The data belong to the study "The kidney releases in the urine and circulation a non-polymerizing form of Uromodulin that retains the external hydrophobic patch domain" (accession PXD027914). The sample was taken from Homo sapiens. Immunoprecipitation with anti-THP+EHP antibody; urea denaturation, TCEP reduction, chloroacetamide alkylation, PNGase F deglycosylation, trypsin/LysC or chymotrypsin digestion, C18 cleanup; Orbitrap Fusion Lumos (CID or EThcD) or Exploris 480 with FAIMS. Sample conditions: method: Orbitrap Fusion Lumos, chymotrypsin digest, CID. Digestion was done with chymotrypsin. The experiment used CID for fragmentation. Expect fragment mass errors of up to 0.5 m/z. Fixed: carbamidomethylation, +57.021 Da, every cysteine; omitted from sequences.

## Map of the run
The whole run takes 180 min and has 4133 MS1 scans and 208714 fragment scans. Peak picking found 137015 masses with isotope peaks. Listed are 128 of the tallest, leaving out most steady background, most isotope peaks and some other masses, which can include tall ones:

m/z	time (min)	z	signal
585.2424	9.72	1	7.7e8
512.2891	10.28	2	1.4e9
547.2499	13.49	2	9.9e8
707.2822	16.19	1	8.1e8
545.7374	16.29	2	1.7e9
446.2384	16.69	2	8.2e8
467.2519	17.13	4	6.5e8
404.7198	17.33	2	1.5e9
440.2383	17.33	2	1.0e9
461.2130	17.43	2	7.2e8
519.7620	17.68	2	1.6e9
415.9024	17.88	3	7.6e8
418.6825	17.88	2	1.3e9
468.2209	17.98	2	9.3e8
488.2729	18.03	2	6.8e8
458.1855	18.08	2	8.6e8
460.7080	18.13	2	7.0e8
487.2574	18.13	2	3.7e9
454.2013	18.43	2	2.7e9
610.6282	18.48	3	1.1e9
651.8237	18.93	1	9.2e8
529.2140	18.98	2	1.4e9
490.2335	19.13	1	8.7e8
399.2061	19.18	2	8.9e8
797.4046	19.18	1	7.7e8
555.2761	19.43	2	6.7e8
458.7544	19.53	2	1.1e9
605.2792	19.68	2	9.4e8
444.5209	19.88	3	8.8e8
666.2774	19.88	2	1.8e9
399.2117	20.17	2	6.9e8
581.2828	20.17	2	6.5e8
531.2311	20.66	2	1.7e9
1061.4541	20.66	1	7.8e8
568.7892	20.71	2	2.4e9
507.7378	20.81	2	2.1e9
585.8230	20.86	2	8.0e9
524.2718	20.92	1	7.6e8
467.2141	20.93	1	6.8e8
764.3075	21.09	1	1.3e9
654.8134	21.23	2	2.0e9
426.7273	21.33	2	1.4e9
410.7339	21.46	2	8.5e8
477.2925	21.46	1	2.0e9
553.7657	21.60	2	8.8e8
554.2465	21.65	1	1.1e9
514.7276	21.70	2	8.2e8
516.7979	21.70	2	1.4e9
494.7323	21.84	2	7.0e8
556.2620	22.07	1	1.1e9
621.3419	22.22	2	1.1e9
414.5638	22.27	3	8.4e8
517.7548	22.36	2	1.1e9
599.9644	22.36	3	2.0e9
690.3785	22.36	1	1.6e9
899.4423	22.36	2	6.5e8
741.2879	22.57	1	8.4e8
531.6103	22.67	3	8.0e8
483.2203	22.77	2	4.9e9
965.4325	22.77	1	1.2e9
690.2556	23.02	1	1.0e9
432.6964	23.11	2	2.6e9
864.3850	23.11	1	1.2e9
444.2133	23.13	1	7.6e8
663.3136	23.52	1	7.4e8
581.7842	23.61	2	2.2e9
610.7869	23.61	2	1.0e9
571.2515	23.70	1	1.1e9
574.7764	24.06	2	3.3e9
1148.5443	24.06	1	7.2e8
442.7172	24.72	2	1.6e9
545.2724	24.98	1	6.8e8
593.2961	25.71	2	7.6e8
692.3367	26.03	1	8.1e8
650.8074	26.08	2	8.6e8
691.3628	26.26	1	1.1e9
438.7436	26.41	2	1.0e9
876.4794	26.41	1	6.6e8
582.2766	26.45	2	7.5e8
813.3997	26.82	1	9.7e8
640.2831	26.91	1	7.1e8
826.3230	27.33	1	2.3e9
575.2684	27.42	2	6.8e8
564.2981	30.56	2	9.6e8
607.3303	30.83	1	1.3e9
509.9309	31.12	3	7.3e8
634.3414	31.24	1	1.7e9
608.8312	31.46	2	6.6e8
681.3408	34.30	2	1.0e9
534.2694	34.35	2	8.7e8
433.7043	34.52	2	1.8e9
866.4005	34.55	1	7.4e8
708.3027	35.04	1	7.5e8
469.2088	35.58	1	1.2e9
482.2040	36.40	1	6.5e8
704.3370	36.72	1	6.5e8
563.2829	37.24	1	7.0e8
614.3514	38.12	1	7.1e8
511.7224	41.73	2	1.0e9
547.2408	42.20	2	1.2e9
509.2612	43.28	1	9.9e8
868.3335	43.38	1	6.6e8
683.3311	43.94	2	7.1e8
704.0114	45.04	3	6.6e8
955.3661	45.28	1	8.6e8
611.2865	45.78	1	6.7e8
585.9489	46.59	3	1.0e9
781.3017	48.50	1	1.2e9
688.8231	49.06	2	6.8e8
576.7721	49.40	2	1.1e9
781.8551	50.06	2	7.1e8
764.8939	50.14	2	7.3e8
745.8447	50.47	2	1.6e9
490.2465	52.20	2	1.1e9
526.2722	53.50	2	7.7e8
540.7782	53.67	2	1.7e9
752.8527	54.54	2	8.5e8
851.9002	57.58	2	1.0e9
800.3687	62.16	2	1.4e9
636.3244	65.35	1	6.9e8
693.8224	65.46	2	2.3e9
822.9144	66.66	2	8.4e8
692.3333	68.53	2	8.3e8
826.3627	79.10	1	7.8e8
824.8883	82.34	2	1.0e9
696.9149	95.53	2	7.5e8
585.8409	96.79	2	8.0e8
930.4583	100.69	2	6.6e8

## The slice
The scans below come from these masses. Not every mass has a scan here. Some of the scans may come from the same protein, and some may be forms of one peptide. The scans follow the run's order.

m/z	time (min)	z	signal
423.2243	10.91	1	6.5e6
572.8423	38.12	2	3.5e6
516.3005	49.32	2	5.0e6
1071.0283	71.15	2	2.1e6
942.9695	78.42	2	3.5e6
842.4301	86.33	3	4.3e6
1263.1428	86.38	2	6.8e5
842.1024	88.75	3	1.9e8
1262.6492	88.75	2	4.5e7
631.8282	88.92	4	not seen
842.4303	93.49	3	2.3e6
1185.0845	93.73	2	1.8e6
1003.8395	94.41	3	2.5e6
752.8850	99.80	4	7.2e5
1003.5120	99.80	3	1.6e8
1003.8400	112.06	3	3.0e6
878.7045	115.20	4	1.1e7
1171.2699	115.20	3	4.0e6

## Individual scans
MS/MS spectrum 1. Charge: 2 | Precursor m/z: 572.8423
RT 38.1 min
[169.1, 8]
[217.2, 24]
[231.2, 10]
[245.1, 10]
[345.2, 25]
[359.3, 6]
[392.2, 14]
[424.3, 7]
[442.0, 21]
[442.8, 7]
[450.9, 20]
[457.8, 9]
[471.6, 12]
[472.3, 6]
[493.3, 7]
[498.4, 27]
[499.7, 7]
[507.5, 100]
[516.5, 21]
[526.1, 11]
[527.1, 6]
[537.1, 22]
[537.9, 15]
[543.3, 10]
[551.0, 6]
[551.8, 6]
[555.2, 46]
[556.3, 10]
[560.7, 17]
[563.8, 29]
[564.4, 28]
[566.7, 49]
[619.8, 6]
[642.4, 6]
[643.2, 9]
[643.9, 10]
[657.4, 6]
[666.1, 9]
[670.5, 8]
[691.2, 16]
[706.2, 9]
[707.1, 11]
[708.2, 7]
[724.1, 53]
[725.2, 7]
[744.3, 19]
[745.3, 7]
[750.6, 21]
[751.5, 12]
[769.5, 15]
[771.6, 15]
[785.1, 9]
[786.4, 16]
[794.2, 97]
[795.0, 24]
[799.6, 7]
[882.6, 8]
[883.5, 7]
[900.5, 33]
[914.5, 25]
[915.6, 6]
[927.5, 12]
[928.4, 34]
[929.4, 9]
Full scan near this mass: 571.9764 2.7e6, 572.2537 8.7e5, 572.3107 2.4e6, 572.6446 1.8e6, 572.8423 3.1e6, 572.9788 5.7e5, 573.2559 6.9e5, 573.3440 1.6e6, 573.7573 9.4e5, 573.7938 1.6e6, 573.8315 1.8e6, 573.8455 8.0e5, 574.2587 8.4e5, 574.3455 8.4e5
Peptide call: LMENGKIKVL
Probability: 99%
Protein: Apolipoprotein D (APOD, P05090)
Annotated peaks: a2 217.2; y2 231.2; b2 245.1; y3 359.3; y8^2 450.9; b9^2 or y9-18^2 507.5; y9^2 516.5; p-18^2 563.8; y6 657.4; b7-17 769.5; y7 771.6; b7 786.4; y8-18 882.6; y8 900.5; b8 914.5; b8 M+1 915.6

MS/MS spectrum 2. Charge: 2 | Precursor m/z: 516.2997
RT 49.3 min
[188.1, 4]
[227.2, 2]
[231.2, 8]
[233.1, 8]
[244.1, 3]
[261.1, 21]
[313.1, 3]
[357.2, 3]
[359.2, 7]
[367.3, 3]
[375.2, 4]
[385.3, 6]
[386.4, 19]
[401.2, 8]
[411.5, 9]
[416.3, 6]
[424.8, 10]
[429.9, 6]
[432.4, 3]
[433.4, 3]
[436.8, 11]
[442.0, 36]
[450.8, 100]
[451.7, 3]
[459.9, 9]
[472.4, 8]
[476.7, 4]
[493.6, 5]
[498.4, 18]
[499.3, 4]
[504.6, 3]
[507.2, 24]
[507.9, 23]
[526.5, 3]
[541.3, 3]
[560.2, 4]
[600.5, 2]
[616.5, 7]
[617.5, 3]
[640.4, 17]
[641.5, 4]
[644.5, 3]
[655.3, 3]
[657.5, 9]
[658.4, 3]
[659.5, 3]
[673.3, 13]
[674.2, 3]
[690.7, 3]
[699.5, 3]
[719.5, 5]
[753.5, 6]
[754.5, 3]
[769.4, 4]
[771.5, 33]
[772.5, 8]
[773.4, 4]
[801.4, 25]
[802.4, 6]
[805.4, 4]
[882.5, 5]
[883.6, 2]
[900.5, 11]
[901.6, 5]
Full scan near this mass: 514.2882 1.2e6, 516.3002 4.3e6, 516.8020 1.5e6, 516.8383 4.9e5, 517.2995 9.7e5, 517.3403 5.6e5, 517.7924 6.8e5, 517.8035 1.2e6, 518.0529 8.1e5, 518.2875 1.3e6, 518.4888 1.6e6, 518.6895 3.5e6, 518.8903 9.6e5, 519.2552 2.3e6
Relative to scan 1, the neutral mass is about 113.09 Da lighter. The peaks in common include that scan's y2, y3, y6 and y7. Shifted by that mass: that scan's b7 to 673.3 (b6 here), b8 to 801.4 (b7 here).
Peptide call: MENGKIKVL
Probability: 99%
Protein: Apolipoprotein D (APOD, P05090)
Annotated peaks: y2 231.2; a2 233.1; b2 261.1; b3-18 357.2; y3 359.2; b3 375.2; y7^2 386.4; y8-18^2 or b8-18^2 442.0; y8^2 or b8^2 450.8; y4 472.4; p-18^2 507.2; b5 560.2; y5 600.5; y6-17 640.4; y6-17 M+1 641.5; b6-18 655.3; y6 657.5; y6 M+1 658.4; b6 673.3; b6 M+1 674.2; y7-18 753.5; y7 771.5; y7 M+1 772.5; b7 801.4; b7 M+1 802.4; y8 or b8 900.5

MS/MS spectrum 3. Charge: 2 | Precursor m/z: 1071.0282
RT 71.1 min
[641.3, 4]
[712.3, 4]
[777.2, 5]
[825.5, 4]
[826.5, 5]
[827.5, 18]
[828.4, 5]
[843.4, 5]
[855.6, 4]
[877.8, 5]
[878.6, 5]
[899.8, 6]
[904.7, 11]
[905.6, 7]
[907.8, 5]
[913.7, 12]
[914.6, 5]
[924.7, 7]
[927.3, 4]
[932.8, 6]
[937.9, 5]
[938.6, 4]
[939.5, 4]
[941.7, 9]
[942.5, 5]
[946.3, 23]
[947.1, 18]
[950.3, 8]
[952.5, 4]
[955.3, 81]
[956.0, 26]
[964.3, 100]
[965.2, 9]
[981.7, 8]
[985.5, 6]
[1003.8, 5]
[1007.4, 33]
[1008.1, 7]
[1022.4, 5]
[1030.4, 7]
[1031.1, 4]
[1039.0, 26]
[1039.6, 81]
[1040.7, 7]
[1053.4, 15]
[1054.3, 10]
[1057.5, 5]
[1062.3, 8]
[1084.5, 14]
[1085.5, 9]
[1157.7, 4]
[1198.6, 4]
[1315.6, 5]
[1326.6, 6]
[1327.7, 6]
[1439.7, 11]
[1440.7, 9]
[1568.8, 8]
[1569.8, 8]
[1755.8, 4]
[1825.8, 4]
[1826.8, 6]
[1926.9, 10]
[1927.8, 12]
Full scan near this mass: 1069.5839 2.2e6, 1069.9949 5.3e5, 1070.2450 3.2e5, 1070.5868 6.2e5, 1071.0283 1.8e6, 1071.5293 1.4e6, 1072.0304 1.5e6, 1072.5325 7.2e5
Peptide call: NQELRADGTVNQIEGEATPV
Probability: 99%
Protein: Apolipoprotein D (APOD, P05090)
Annotated peaks: b5 641.3; b6 712.3; b7 827.5; b7 M+1 828.4; b17^2 913.7; y18^2 950.3; b18^2 964.3; b9 985.5; y10 1057.5; p-18^2 1062.3; b10 1084.5; b10 M+1 1085.5; b11 1198.6; b12 1326.6; b12 M+1 1327.7; b13 1439.7; b13 M+1 1440.7; b14 1568.8; b14 M+1 1569.8; b17 1825.8; b17 M+1 1826.8; b18 1926.9; b18 M+1 1927.8

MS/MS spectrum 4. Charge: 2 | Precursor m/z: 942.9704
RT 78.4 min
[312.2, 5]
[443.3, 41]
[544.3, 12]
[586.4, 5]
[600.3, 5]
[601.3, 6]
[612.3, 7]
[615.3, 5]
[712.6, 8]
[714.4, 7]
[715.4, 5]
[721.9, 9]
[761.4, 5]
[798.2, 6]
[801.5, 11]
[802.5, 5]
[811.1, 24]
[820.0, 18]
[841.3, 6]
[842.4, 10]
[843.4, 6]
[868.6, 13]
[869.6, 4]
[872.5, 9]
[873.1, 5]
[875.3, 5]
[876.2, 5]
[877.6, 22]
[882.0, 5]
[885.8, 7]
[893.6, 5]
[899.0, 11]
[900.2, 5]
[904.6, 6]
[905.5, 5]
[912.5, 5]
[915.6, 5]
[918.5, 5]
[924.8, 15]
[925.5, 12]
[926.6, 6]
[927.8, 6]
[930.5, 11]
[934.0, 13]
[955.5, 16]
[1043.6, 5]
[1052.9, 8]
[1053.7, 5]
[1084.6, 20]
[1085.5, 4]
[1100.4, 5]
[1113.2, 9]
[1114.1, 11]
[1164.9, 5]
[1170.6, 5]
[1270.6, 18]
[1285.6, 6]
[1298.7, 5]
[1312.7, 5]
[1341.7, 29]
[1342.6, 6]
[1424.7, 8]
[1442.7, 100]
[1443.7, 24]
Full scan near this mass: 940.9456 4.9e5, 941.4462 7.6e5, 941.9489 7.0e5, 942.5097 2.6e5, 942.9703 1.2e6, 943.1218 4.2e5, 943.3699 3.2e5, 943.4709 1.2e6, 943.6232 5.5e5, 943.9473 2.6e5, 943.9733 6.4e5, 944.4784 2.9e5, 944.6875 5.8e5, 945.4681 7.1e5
Peptide call: RADGTVNQIEGEATPVN(deam)L
Probability: 98%
Protein: Apolipoprotein D (APOD, P05090)
Annotated peaks: y4 443.3; y5 544.3; b6 600.3; y6 615.3; b7 714.4; b14^2 721.9; y8 801.5; y8 M+1 802.5; b16^2 820.0; b8 842.4; b8 M+1 843.4; b17-18^2 868.6; b17^2 877.6; y9-18 912.5; y9 930.5; p-18^2 934.0; b9 955.5; y10 1043.6; b10 1084.6; b10 M+1 1085.5; b12 1270.6; y12 1285.6; b13 1341.7; b13 M+1 1342.6; b14-18 1424.7; b14 1442.7; b14 M+1 1443.7

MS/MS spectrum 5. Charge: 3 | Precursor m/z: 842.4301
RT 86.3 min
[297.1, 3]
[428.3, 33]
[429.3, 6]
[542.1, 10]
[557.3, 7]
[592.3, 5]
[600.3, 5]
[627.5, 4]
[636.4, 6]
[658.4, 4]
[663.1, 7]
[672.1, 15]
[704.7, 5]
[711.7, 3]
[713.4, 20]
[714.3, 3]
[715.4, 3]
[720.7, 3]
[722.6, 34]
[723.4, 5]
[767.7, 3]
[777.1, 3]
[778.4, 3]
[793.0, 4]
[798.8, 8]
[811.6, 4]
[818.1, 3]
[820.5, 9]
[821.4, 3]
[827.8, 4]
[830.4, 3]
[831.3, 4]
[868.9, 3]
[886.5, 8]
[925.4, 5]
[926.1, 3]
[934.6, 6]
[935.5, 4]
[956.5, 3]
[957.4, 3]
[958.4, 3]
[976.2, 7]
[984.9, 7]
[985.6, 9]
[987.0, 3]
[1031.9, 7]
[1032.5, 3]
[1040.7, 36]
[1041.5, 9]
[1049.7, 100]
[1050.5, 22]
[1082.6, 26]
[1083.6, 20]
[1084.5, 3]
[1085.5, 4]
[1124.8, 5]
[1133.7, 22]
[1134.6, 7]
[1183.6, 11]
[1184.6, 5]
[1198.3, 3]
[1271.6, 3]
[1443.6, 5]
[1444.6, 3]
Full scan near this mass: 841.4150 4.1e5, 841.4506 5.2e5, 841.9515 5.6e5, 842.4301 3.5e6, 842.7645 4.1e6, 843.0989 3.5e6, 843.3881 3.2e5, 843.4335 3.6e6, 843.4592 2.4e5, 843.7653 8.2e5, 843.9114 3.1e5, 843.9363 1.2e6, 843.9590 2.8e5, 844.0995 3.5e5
Peptide call: RADGTVN(deam)QIEGEATPVN(deam)LTEPAKL
Probability: 75%
Also possible: RADGTVNQ(deam)IEGEATPVN(deam)LTEPAKL - 20%
Protein: Apolipoprotein D (APOD, P05090)
Annotated peaks for the first candidate: y4 428.3; y4 M+1 429.3; y10^2 542.1; y5 557.3; y11^2 592.3; b6 600.3; b12^2 636.4; y6 658.4; b13^2 672.1; b14-18^2 713.4; b7 715.4; b14^2 722.6; b23^3 798.8; b16^2 820.5; b17-18^2 868.9; y8 886.5; b18^2 934.6; b9 956.5; y9 985.6; b20-18^2 1040.7; b20^2 1049.7; y10 1082.6; y10 M+1 1083.6; b10 1085.5; b22^2 1133.7; y11 1183.6; y11 M+1 1184.6; b12 1271.6; b14 1443.6; b14 M+1 1444.6

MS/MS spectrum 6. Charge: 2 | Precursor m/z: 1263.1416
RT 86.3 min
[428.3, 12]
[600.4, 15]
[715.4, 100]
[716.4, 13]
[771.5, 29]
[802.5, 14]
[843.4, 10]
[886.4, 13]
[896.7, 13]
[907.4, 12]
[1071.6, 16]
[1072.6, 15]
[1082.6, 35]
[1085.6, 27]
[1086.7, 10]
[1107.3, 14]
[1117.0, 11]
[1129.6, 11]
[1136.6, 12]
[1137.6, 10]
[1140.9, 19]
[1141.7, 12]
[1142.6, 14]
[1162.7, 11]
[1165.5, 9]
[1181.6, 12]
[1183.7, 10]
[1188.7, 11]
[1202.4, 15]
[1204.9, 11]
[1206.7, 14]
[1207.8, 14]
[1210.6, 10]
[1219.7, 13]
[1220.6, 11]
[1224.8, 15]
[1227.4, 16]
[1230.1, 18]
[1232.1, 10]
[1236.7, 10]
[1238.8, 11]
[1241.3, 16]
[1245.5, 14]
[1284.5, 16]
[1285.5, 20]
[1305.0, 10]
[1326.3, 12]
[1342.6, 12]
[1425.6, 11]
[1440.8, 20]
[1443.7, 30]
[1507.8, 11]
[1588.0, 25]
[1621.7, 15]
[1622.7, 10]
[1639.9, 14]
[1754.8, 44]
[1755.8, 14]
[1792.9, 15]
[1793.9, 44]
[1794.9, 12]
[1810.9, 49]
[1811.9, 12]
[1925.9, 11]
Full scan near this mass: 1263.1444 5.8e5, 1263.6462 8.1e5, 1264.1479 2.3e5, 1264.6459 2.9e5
Peptide call: RADGTVN(deam)QIEGEATPVN(deam)LTEPAKL
Probability: 85%
Protein: Apolipoprotein D (APOD, P05090)
Annotated peaks: y4 428.3; b6 600.4; b7 715.4; b7 M+1 716.4; y7 771.5; b8 843.4; y8 886.4; y10 1082.6; b10 1085.6; b10 M+1 1086.7; b11 1142.6; y11 1183.7; y12-18 1236.7; b13 1342.6; b14-18 1425.6; y14 1440.8; b14 1443.7; b16 1639.9; b17 1754.8; b17 M+1 1755.8; y17-17 1793.9; y17-17 M+1 1794.9; y17 1810.9; y17 M+1 1811.9; y18 1925.9

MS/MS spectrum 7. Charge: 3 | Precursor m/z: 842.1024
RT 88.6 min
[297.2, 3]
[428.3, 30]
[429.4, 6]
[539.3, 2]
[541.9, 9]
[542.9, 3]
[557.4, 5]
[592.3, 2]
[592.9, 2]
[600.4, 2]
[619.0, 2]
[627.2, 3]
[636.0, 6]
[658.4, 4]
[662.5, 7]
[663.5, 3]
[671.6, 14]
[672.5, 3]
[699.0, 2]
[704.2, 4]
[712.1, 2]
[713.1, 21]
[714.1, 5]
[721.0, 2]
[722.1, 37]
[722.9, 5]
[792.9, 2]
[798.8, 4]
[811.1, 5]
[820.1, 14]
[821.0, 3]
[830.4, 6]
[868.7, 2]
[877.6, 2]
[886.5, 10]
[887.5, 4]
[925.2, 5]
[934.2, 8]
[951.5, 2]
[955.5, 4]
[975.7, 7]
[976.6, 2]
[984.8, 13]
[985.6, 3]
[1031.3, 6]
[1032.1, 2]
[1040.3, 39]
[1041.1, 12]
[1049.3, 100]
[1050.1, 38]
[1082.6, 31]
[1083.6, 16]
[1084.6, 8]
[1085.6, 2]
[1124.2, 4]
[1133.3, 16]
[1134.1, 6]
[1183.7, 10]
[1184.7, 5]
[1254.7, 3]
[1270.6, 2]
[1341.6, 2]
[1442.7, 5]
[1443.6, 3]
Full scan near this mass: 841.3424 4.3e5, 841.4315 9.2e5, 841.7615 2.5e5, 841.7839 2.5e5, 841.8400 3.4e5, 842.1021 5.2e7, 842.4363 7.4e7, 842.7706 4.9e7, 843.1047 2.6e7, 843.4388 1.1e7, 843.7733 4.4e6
Compared with scan 6, this peptide measures about 0.98 Da lighter. The peaks in common include scan 6's b6, y4, y8, y10 and y11.
Peptide call: RADGTVNQIEGEATPVN(deam)LTEPAKL
Probability: 98%
Protein: Apolipoprotein D (APOD, P05090)
Annotated peaks: y4 428.3; y4 M+1 429.4; y5-18 539.3; y10^2 541.9; y5 557.4; y11^2 592.3; b6 600.4; b12^2 636.0; y6 658.4; b13^2 671.6; b14-18^2 713.1; y14^2 721.0; b14^2 722.1; b16^2 820.1; b17^2 877.6; y8 886.5; y8 M+1 887.5; b18^2 934.2; b9 955.5; b19^2 984.8; b20-18^2 1040.3; b20^2 1049.3; y10 1082.6; y10 M+1 1083.6; b22^2 1133.3; y11 1183.7; y12 1254.7; b12 1270.6; b13 1341.6; b14 1442.7; b14 M+1 1443.6

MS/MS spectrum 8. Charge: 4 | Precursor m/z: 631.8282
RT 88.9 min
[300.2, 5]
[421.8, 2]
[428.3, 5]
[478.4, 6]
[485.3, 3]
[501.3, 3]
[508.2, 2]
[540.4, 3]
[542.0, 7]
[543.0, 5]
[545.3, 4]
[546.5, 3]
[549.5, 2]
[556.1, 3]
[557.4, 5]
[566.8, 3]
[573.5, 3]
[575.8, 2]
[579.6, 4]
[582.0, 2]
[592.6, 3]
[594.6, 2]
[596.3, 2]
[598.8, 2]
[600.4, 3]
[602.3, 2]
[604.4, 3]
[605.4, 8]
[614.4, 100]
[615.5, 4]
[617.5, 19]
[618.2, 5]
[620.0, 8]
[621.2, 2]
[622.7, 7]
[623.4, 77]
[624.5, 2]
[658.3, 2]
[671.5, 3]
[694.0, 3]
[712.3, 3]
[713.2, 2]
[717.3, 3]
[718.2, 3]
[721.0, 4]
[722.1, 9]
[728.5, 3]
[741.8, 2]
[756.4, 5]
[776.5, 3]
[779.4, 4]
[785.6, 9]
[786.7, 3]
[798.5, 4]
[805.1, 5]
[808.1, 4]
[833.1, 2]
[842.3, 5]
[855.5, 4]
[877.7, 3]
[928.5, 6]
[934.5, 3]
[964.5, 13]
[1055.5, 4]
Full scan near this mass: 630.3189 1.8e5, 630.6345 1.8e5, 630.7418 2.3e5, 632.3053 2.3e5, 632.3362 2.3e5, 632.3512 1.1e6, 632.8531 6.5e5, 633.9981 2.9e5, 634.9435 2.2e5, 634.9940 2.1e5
Same neutral mass as scan 7, in a different charge state and at about the same time. The peaks in common include scan 7's b6, b14^2, y4, y5 and y6.
Peptide call: RADGTVNQIEGEATPVN(deam)LTEPAKL
Probability: 90%
Protein: Apolipoprotein D (APOD, P05090)
Annotated peaks: y4 428.3; b5 501.3; y5 557.4; b6 600.4; y6 658.3; b14^2 722.1; y15^2 785.6

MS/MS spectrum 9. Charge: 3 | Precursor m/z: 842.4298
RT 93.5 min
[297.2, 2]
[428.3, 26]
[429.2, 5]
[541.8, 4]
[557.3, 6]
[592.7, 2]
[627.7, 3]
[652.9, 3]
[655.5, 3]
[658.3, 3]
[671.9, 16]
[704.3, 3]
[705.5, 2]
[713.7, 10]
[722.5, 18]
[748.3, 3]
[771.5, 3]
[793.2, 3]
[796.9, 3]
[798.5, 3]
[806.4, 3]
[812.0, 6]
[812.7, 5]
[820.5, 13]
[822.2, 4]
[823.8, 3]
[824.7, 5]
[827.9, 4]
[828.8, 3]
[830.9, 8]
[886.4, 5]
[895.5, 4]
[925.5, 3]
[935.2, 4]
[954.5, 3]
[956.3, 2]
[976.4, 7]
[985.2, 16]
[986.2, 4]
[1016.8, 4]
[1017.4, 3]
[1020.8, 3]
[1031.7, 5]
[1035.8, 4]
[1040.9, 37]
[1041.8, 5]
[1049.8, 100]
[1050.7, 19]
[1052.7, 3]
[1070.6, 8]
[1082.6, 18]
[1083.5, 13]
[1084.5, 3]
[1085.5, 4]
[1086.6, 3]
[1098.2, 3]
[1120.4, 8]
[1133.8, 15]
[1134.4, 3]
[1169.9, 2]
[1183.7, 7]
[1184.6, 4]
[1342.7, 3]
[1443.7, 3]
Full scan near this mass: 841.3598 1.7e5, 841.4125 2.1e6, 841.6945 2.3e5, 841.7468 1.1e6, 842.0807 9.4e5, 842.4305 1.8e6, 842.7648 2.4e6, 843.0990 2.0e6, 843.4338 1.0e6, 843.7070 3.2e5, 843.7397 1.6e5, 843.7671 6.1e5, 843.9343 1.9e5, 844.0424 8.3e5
The same neutral mass as scan 6, at another charge, but 7 min later. Recurring here: scan 6's b10, b13, b14, y4, y7, y8, y10 and y11.
Peptide call: RADGTVN(deam)QIEGEATPVN(deam)LTEPAKL
Probability: 70%
Also possible: RADGTVNQ(deam)IEGEATPVN(deam)LTEPAKL - 15%
Protein: Apolipoprotein D (APOD, P05090)
Annotated peaks for the first candidate: y4 428.3; y4 M+1 429.2; y10^2 541.8; y5 557.3; y6 658.3; b13^2 671.9; b14-18^2 or b14-17^2 713.7; b14^2 722.5; y7 771.5; b16^2 820.5; y8 886.4; b19^2 985.2; b20-18^2 or b20-17^2 1040.9; b20^2 1049.8; y10 1082.6; y10 M+1 1083.5; b10 1085.5; b10 M+1 1086.6; b21^2 1098.2; b22^2 1133.8; y11 1183.7; y11 M+1 1184.6; b13 1342.7; b14 1443.7

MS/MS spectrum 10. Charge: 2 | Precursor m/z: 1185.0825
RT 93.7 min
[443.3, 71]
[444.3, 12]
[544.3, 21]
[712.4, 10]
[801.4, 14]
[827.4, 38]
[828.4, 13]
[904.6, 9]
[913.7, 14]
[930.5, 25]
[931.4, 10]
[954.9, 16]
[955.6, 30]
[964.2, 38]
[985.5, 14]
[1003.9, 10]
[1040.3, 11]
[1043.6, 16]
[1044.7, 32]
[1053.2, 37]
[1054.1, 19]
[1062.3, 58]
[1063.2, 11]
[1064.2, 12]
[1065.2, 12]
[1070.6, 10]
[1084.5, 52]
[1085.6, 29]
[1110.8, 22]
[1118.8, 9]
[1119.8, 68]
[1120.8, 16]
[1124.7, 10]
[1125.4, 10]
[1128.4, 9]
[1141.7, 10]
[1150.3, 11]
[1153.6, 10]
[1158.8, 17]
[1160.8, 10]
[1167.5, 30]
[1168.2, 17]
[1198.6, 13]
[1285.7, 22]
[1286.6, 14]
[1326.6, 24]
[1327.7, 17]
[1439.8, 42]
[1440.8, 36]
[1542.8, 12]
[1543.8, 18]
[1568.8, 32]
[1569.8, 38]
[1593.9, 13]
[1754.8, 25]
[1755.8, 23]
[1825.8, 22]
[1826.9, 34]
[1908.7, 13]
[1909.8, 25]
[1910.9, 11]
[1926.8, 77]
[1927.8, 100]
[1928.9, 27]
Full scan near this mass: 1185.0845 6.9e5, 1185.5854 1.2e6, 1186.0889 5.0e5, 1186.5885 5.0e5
Compared with scan 4, this peptide measures about 484.22 Da heavier. Recurring here: scan 4's y4, y5, y8, y9, y10 and y12. Moved by the same mass: scan 4's b6 to 1084.5 (b10 here), b7 to 1198.6 (b11 here), b8 to 1326.6 (b12 here), b9 to 1439.8 (b13 here), b10 to 1568.8 (b14 here).
Peptide call: NQELRADGTVNQIEGEATPVN(deam)L
Probability: 95%
Protein: Apolipoprotein D (APOD, P05090)
Annotated peaks: y4 443.3; y4 M+1 444.3; y5 544.3; b6 712.4; y8 801.4; b7 827.4; b7 M+1 828.4; y9 930.5; y9 M+1 931.4; b18^2 964.2; b9 985.5; y10 1043.6; b20^2 1062.3; y20^2 1064.2; b10 1084.5; b10 M+1 1085.6; b21^2 1119.8; y11-18 1153.6; b11 1198.6; y12 1285.7; y12 M+1 1286.6; b12 1326.6; b12 M+1 1327.7; b13 1439.8; b13 M+1 1440.8; y15 1542.8; b14 1568.8; b14 M+1 1569.8; b16 1754.8; b16 M+1 1755.8; b17 1825.8; b18-17 1909.8; b18-17 M+1 1910.9; b18 1926.8; b18 M+1 1927.8

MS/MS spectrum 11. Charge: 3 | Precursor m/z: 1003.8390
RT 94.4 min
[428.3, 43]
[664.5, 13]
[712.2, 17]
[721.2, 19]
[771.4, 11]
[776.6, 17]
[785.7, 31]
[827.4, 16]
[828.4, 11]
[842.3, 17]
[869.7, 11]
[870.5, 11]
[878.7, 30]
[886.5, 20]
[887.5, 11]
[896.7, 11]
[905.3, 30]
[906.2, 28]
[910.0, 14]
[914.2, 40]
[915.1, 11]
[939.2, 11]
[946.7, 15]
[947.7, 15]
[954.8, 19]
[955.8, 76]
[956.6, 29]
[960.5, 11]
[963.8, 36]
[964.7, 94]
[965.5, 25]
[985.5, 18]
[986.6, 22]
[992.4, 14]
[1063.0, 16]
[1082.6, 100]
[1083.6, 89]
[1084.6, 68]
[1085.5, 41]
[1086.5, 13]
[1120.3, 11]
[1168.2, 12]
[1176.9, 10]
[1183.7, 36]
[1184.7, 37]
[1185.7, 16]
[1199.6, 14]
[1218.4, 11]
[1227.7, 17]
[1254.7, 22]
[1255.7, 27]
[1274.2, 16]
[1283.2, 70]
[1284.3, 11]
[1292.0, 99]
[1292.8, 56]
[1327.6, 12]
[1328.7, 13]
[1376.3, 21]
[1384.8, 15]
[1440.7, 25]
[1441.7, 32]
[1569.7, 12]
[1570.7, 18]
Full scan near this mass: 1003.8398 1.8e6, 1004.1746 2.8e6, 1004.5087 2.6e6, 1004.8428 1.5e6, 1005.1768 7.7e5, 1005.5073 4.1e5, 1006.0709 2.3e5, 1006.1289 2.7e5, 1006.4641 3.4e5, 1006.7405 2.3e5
Peptide call: N(deam)QELRADGTVNQIEGEATPVN(deam)LTEPAKL
Probability: 45%
Also possible: NQELRADGTVN(deam)QIEGEATPVN(deam)LTEPAKL - 25%; NQ(deam)ELRADGTVNQIEGEATPVN(deam)LTEPAKL - 20%
Protein: Apolipoprotein D (APOD, P05090)
Annotated peaks for the first candidate: y4 428.3; b12^2 664.5; y14^2 or b13^2 721.2; y7 771.4; b14-18^2 or y15-18^2 776.6; y15^2 or b14^2 785.7; y16^2 or y24^3 842.3; b16^2 878.7; y8 886.5; y8 M+1 887.5; b17^2 914.2; b18^2 964.7; y9 985.5; b9 986.6; y10 1082.6; b21^2 1120.3; b22^2 1176.9; y11 1183.7; y23^2 1184.7; b11 1199.6; y12 1254.7; b24^2 1292.0; b12 1327.6; b13 or y14 1440.7; b14 or y15 1569.7

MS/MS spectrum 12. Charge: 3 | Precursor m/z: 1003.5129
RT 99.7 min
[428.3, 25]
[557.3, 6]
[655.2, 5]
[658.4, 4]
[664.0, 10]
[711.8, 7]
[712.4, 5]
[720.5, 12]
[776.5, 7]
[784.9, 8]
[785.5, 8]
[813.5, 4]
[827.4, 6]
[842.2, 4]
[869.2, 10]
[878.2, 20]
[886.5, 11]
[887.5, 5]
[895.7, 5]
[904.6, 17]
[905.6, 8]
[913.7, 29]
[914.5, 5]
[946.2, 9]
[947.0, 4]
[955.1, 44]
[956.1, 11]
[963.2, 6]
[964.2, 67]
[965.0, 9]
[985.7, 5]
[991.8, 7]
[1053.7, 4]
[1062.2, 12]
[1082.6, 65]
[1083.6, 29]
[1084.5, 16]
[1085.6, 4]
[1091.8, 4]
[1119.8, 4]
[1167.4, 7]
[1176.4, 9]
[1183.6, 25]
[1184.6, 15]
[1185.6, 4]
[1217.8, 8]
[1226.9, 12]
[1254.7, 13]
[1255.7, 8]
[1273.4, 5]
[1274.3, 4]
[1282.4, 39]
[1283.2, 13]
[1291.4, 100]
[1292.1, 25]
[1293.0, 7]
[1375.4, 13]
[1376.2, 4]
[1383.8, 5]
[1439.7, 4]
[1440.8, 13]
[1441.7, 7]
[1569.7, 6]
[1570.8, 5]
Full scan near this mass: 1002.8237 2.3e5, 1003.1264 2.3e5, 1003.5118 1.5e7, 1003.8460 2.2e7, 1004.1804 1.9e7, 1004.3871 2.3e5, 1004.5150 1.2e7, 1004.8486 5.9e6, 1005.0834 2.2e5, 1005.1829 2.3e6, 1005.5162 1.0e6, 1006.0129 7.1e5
Against scan 6, this peptide measures about 483.25 Da heavier. Recurring here: that scan's y4, y8, y10, y11 and y14. Moved by the same mass: scan 6's y7 to 1254.7 (y12 here).
Peptide call: NQELRADGTVNQIEGEATPVN(deam)LTEPAKL
Probability: 98%
Protein: Apolipoprotein D (APOD, P05090)
Annotated peaks: y4 428.3; y5 557.3; y6 658.4; b12^2 664.0; b6 712.4; b13^2 720.5; b14^2 784.9; b15^2 813.5; b7 827.4; b16-18^2 869.2; b16^2 878.2; y8 886.5; y8 M+1 887.5; b17-18^2 904.6; b17^2 913.7; b18-18^2 955.1; y18^2 963.2; b18^2 964.2; b20^2 1062.2; y10 1082.6; y10 M+1 1083.6; y21^2 1091.8; b21^2 1119.8; b22^2 1176.4; y11 1183.6; b23^2 1226.9; y12 1254.7; y12 M+1 1255.7; b24-18^2 1282.4; b24^2 1291.4; b26^2 or y26-17^2 1375.4; b13 1439.7; y14 1440.8; y14 M+1 1441.7; y15 1569.7; y15 M+1 1570.8

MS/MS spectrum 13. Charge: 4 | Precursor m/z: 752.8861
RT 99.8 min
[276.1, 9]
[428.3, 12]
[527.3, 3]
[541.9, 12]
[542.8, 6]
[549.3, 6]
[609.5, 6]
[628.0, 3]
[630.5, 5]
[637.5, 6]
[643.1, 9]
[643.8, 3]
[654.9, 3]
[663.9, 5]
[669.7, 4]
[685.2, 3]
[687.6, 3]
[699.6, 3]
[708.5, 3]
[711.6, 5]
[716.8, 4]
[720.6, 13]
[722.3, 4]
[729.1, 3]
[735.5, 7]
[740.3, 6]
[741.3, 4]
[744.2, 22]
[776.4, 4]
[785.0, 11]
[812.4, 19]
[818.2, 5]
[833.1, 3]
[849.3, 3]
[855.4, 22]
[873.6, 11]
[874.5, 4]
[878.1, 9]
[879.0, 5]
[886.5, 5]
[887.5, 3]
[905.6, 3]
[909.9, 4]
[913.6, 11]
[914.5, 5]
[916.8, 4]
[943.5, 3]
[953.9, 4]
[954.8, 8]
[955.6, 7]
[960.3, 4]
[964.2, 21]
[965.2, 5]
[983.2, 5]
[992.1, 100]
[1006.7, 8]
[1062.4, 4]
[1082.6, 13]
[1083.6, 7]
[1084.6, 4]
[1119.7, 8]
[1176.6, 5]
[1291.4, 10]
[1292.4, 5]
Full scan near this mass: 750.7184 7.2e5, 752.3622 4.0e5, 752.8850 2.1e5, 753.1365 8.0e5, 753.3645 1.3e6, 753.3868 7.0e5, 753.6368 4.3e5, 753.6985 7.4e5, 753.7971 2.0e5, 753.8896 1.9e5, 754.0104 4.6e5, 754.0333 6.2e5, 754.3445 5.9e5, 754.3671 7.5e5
Same neutral mass as scan 12, at another charge and at about the same time. Recurring here: scan 12's b16^2, b17^2, b18^2, b21^2, b24^2, y4, y8 and y10.
Peptide call: NQELRADGTVNQIEGEATPVN(deam)LTEPAKL
Probability: 85%
Protein: Apolipoprotein D (APOD, P05090)
Annotated peaks: y4 428.3; y10^2 541.9; b13^2 720.6; b14^2 785.0; b16^2 878.1; y8 886.5; y8 M+1 887.5; b17^2 913.6; b18^2 964.2; y10 1082.6; y10 M+1 1083.6; b21^2 1119.7; b24^2 1291.4

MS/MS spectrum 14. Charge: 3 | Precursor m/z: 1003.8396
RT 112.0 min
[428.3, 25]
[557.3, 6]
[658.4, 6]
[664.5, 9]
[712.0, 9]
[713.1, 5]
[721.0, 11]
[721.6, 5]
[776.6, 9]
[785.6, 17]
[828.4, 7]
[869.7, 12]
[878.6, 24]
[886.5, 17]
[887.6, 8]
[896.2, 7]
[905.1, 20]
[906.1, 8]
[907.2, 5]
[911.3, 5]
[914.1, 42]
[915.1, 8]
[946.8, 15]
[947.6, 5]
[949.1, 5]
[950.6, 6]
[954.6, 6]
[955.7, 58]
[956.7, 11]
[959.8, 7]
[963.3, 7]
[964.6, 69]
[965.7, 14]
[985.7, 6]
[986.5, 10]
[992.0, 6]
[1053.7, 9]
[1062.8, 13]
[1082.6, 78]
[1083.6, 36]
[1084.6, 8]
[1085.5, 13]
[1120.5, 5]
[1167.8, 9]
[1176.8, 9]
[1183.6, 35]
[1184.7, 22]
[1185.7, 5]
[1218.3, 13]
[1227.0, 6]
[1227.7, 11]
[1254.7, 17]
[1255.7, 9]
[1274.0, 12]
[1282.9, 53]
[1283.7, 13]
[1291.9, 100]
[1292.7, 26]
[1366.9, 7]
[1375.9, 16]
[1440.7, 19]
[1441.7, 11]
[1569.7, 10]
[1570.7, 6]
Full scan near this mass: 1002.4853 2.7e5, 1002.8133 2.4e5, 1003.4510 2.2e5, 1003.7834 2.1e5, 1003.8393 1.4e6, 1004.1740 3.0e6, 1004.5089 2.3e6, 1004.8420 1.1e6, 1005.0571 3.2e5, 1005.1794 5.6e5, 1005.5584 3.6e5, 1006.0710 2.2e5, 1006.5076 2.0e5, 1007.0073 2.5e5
Against scan 12, the neutral mass is about 0.98 Da heavier. Shared peaks include that scan's y4, y5, y6, y8, y10, y11, y12 and y18^2.
Peptide call: N(deam)QELRADGTVNQIEGEATPVN(deam)LTEPAKL
Probability: 65%
Also possible: NQ(deam)ELRADGTVNQIEGEATPVN(deam)LTEPAKL - 20%
Protein: Apolipoprotein D (APOD, P05090)
Annotated peaks for the first candidate: y4 428.3; y5 557.3; y6 658.4; b12^2 664.5; y14-18^2 or b13-18^2 712.0; y14^2 or b13^2 721.0; y15-18^2 or b14-18^2 776.6; y15^2 or b14^2 785.6; b7 828.4; b16^2 878.6; y8 886.5; y8 M+1 887.6; b17-18^2 905.1; b17^2 914.1; b18-18^2 955.7; y18^2 963.3; b18^2 964.6; y9 985.7; b9 986.5; b20-18^2 1053.7; b20^2 1062.8; y10 1082.6; y10 M+1 1083.6; b10 1085.5; b21^2 1120.5; b22^2 1176.8; y11 1183.6; b23-18^2 1218.3; b23^2 1227.0; y12 1254.7; y12 M+1 1255.7; b24-18^2 1282.9; b24^2 1291.9; b26^2 1375.9; b13 or y14 1440.7; b14 or y15 1569.7

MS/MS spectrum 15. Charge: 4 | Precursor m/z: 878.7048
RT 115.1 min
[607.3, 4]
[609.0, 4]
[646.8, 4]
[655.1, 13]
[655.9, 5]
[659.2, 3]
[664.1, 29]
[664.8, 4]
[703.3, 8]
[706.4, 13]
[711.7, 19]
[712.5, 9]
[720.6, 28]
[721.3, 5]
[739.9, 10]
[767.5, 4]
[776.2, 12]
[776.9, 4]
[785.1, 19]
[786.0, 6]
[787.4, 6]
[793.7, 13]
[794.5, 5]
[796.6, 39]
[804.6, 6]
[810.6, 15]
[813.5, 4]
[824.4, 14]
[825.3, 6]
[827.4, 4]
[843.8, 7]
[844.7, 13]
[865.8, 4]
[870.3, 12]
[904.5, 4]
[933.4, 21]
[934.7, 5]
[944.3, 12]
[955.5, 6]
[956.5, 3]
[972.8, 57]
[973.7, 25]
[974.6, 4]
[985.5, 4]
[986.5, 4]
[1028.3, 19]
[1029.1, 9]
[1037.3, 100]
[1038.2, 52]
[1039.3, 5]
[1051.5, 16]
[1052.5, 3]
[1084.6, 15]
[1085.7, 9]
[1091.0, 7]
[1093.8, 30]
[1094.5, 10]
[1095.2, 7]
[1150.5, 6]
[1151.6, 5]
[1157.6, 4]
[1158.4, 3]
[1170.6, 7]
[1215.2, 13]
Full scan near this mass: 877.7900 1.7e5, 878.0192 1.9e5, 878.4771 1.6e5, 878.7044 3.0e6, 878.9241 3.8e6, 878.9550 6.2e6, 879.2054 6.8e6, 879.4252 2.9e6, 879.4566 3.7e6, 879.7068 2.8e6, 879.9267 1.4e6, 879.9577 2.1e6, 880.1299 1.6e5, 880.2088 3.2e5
Relative to scan 12, this peptide measures about 503.27 Da heavier. Shared peaks include scan 12's b7, b12^2, b13^2 and b14^2.
Peptide call: NQELRADGTVNQIEGEATPVN(deam)LTEPAKLEVKF
Probability: 70%
Protein: Apolipoprotein D (APOD, P05090), if the peptide is right
Annotated peaks: b12^2 664.1; b13^2 720.6; b14^2 785.1; y14^2 793.7; b7 827.4; y17^2 944.3; y18^2 972.8; b9 985.5; y19^2 1037.3; b10 1084.6; b10 M+1 1085.7; y20^2 1093.8

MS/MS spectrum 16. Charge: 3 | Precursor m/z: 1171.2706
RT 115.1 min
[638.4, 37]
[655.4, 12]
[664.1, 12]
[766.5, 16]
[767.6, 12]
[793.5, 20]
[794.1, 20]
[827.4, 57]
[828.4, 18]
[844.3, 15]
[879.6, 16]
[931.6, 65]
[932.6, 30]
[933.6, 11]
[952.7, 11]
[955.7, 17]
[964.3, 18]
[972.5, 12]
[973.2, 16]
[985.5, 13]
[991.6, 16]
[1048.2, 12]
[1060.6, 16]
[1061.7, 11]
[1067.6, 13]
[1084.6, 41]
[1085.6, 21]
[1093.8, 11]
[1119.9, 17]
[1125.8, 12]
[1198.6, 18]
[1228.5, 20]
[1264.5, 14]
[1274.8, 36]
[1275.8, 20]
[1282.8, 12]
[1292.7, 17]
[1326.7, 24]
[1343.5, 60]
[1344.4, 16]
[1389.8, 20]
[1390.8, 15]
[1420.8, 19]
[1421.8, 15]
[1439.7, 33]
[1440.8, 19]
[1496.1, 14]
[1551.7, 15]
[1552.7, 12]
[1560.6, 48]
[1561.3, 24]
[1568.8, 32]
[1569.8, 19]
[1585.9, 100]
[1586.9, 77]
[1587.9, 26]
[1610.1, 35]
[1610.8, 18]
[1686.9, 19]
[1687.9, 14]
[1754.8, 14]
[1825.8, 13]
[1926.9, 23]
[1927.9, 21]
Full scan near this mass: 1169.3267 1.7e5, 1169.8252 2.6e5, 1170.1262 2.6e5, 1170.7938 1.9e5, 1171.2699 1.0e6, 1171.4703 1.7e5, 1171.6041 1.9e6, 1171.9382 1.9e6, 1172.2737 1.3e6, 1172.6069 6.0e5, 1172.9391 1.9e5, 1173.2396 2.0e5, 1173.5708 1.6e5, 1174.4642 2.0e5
Compared with scan 12, this peptide measures about 503.27 Da heavier. Recurring here: that scan's b7, b12^2, b13 and b21^2. Shifted by that mass: that scan's y4 to 931.6 (y8 here), y5 to 1060.6 (y9 here), y8 to 1389.8 (y12 here), y10 to 1585.9 (y14 here), y11 to 1686.9 (y15 here).
Peptide call: NQELRADGTVNQIEGEATPVN(deam)LTEPAKLEVKF
Probability: 95%
Protein: Apolipoprotein D (APOD, P05090)
Annotated peaks: y11^2 638.4; b12^2 664.1; y14^2 793.5; b7 827.4; b7 M+1 828.4; y15^2 844.3; y16^2 879.6; y8 931.6; y8 M+1 932.6; b18^2 or y18-17^2 964.3; y18^2 972.5; b9 985.5; y9 1060.6; y9 M+1 1061.7; b10-17 1067.6; b10 1084.6; b10 M+1 1085.6; y20^2 1093.8; b21^2 1119.9; b11 1198.6; y23^2 1264.5; y11 1274.8; y11 M+1 1275.8; b12 1326.7; y25^2 1343.5; y12 1389.8; y12 M+1 1390.8; b13 1439.7; b13 M+1 1440.8; b28^2 1496.1; b29^2 1560.6; b14 1568.8; b14 M+1 1569.8; y14 1585.9; y14 M+1 1586.9; b30^2 1610.1; y15 1686.9; y15 M+1 1687.9; b16 1754.8; b17 1825.8; b18 1926.9; b18 M+1 1927.9

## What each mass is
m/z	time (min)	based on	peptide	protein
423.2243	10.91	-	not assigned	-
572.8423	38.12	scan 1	LMENGKIKVL	APOD
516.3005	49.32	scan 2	MENGKIKVL	APOD
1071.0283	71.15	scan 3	NQELRADGTVNQIEGEATPV	APOD
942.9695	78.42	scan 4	RADGTVNQIEGEATPVN(deam)L	APOD
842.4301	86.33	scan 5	RADGTVN(deam)QIEGEATPVN(deam)LTEPAKL (site uncertain)	APOD
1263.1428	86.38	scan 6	RADGTVN(deam)QIEGEATPVN(deam)LTEPAKL	APOD
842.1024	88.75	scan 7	RADGTVNQIEGEATPVN(deam)LTEPAKL	APOD
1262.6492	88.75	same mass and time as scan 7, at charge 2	RADGTVNQIEGEATPVN(deam)LTEPAKL	APOD
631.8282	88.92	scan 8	RADGTVNQIEGEATPVN(deam)LTEPAKL	APOD
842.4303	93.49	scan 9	RADGTVN(deam)QIEGEATPVN(deam)LTEPAKL (site uncertain)	APOD
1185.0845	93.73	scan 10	NQELRADGTVNQIEGEATPVN(deam)L	APOD
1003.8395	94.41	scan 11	N(deam)QELRADGTVNQIEGEATPVN(deam)LTEPAKL (site uncertain)	APOD
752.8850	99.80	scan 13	NQELRADGTVNQIEGEATPVN(deam)LTEPAKL	APOD
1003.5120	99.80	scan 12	NQELRADGTVNQIEGEATPVN(deam)LTEPAKL	APOD
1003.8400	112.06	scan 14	N(deam)QELRADGTVNQIEGEATPVN(deam)LTEPAKL (site uncertain)	APOD
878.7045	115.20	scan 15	NQELRADGTVNQIEGEATPVN(deam)LTEPAKLEVKF (uncertain)	APOD, if the peptide is right
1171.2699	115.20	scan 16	NQELRADGTVNQIEGEATPVN(deam)LTEPAKLEVKF	APOD

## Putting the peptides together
- Scans 1, 2, 3, 4, 5, 6, 7, 8, 9, 10, 11, 12, 13, 14 and 16: 8 peptides of Apolipoprotein D (APOD, P05090). These scans cover residues 68-109 of its 189 residues. Scan 15 may belong here too.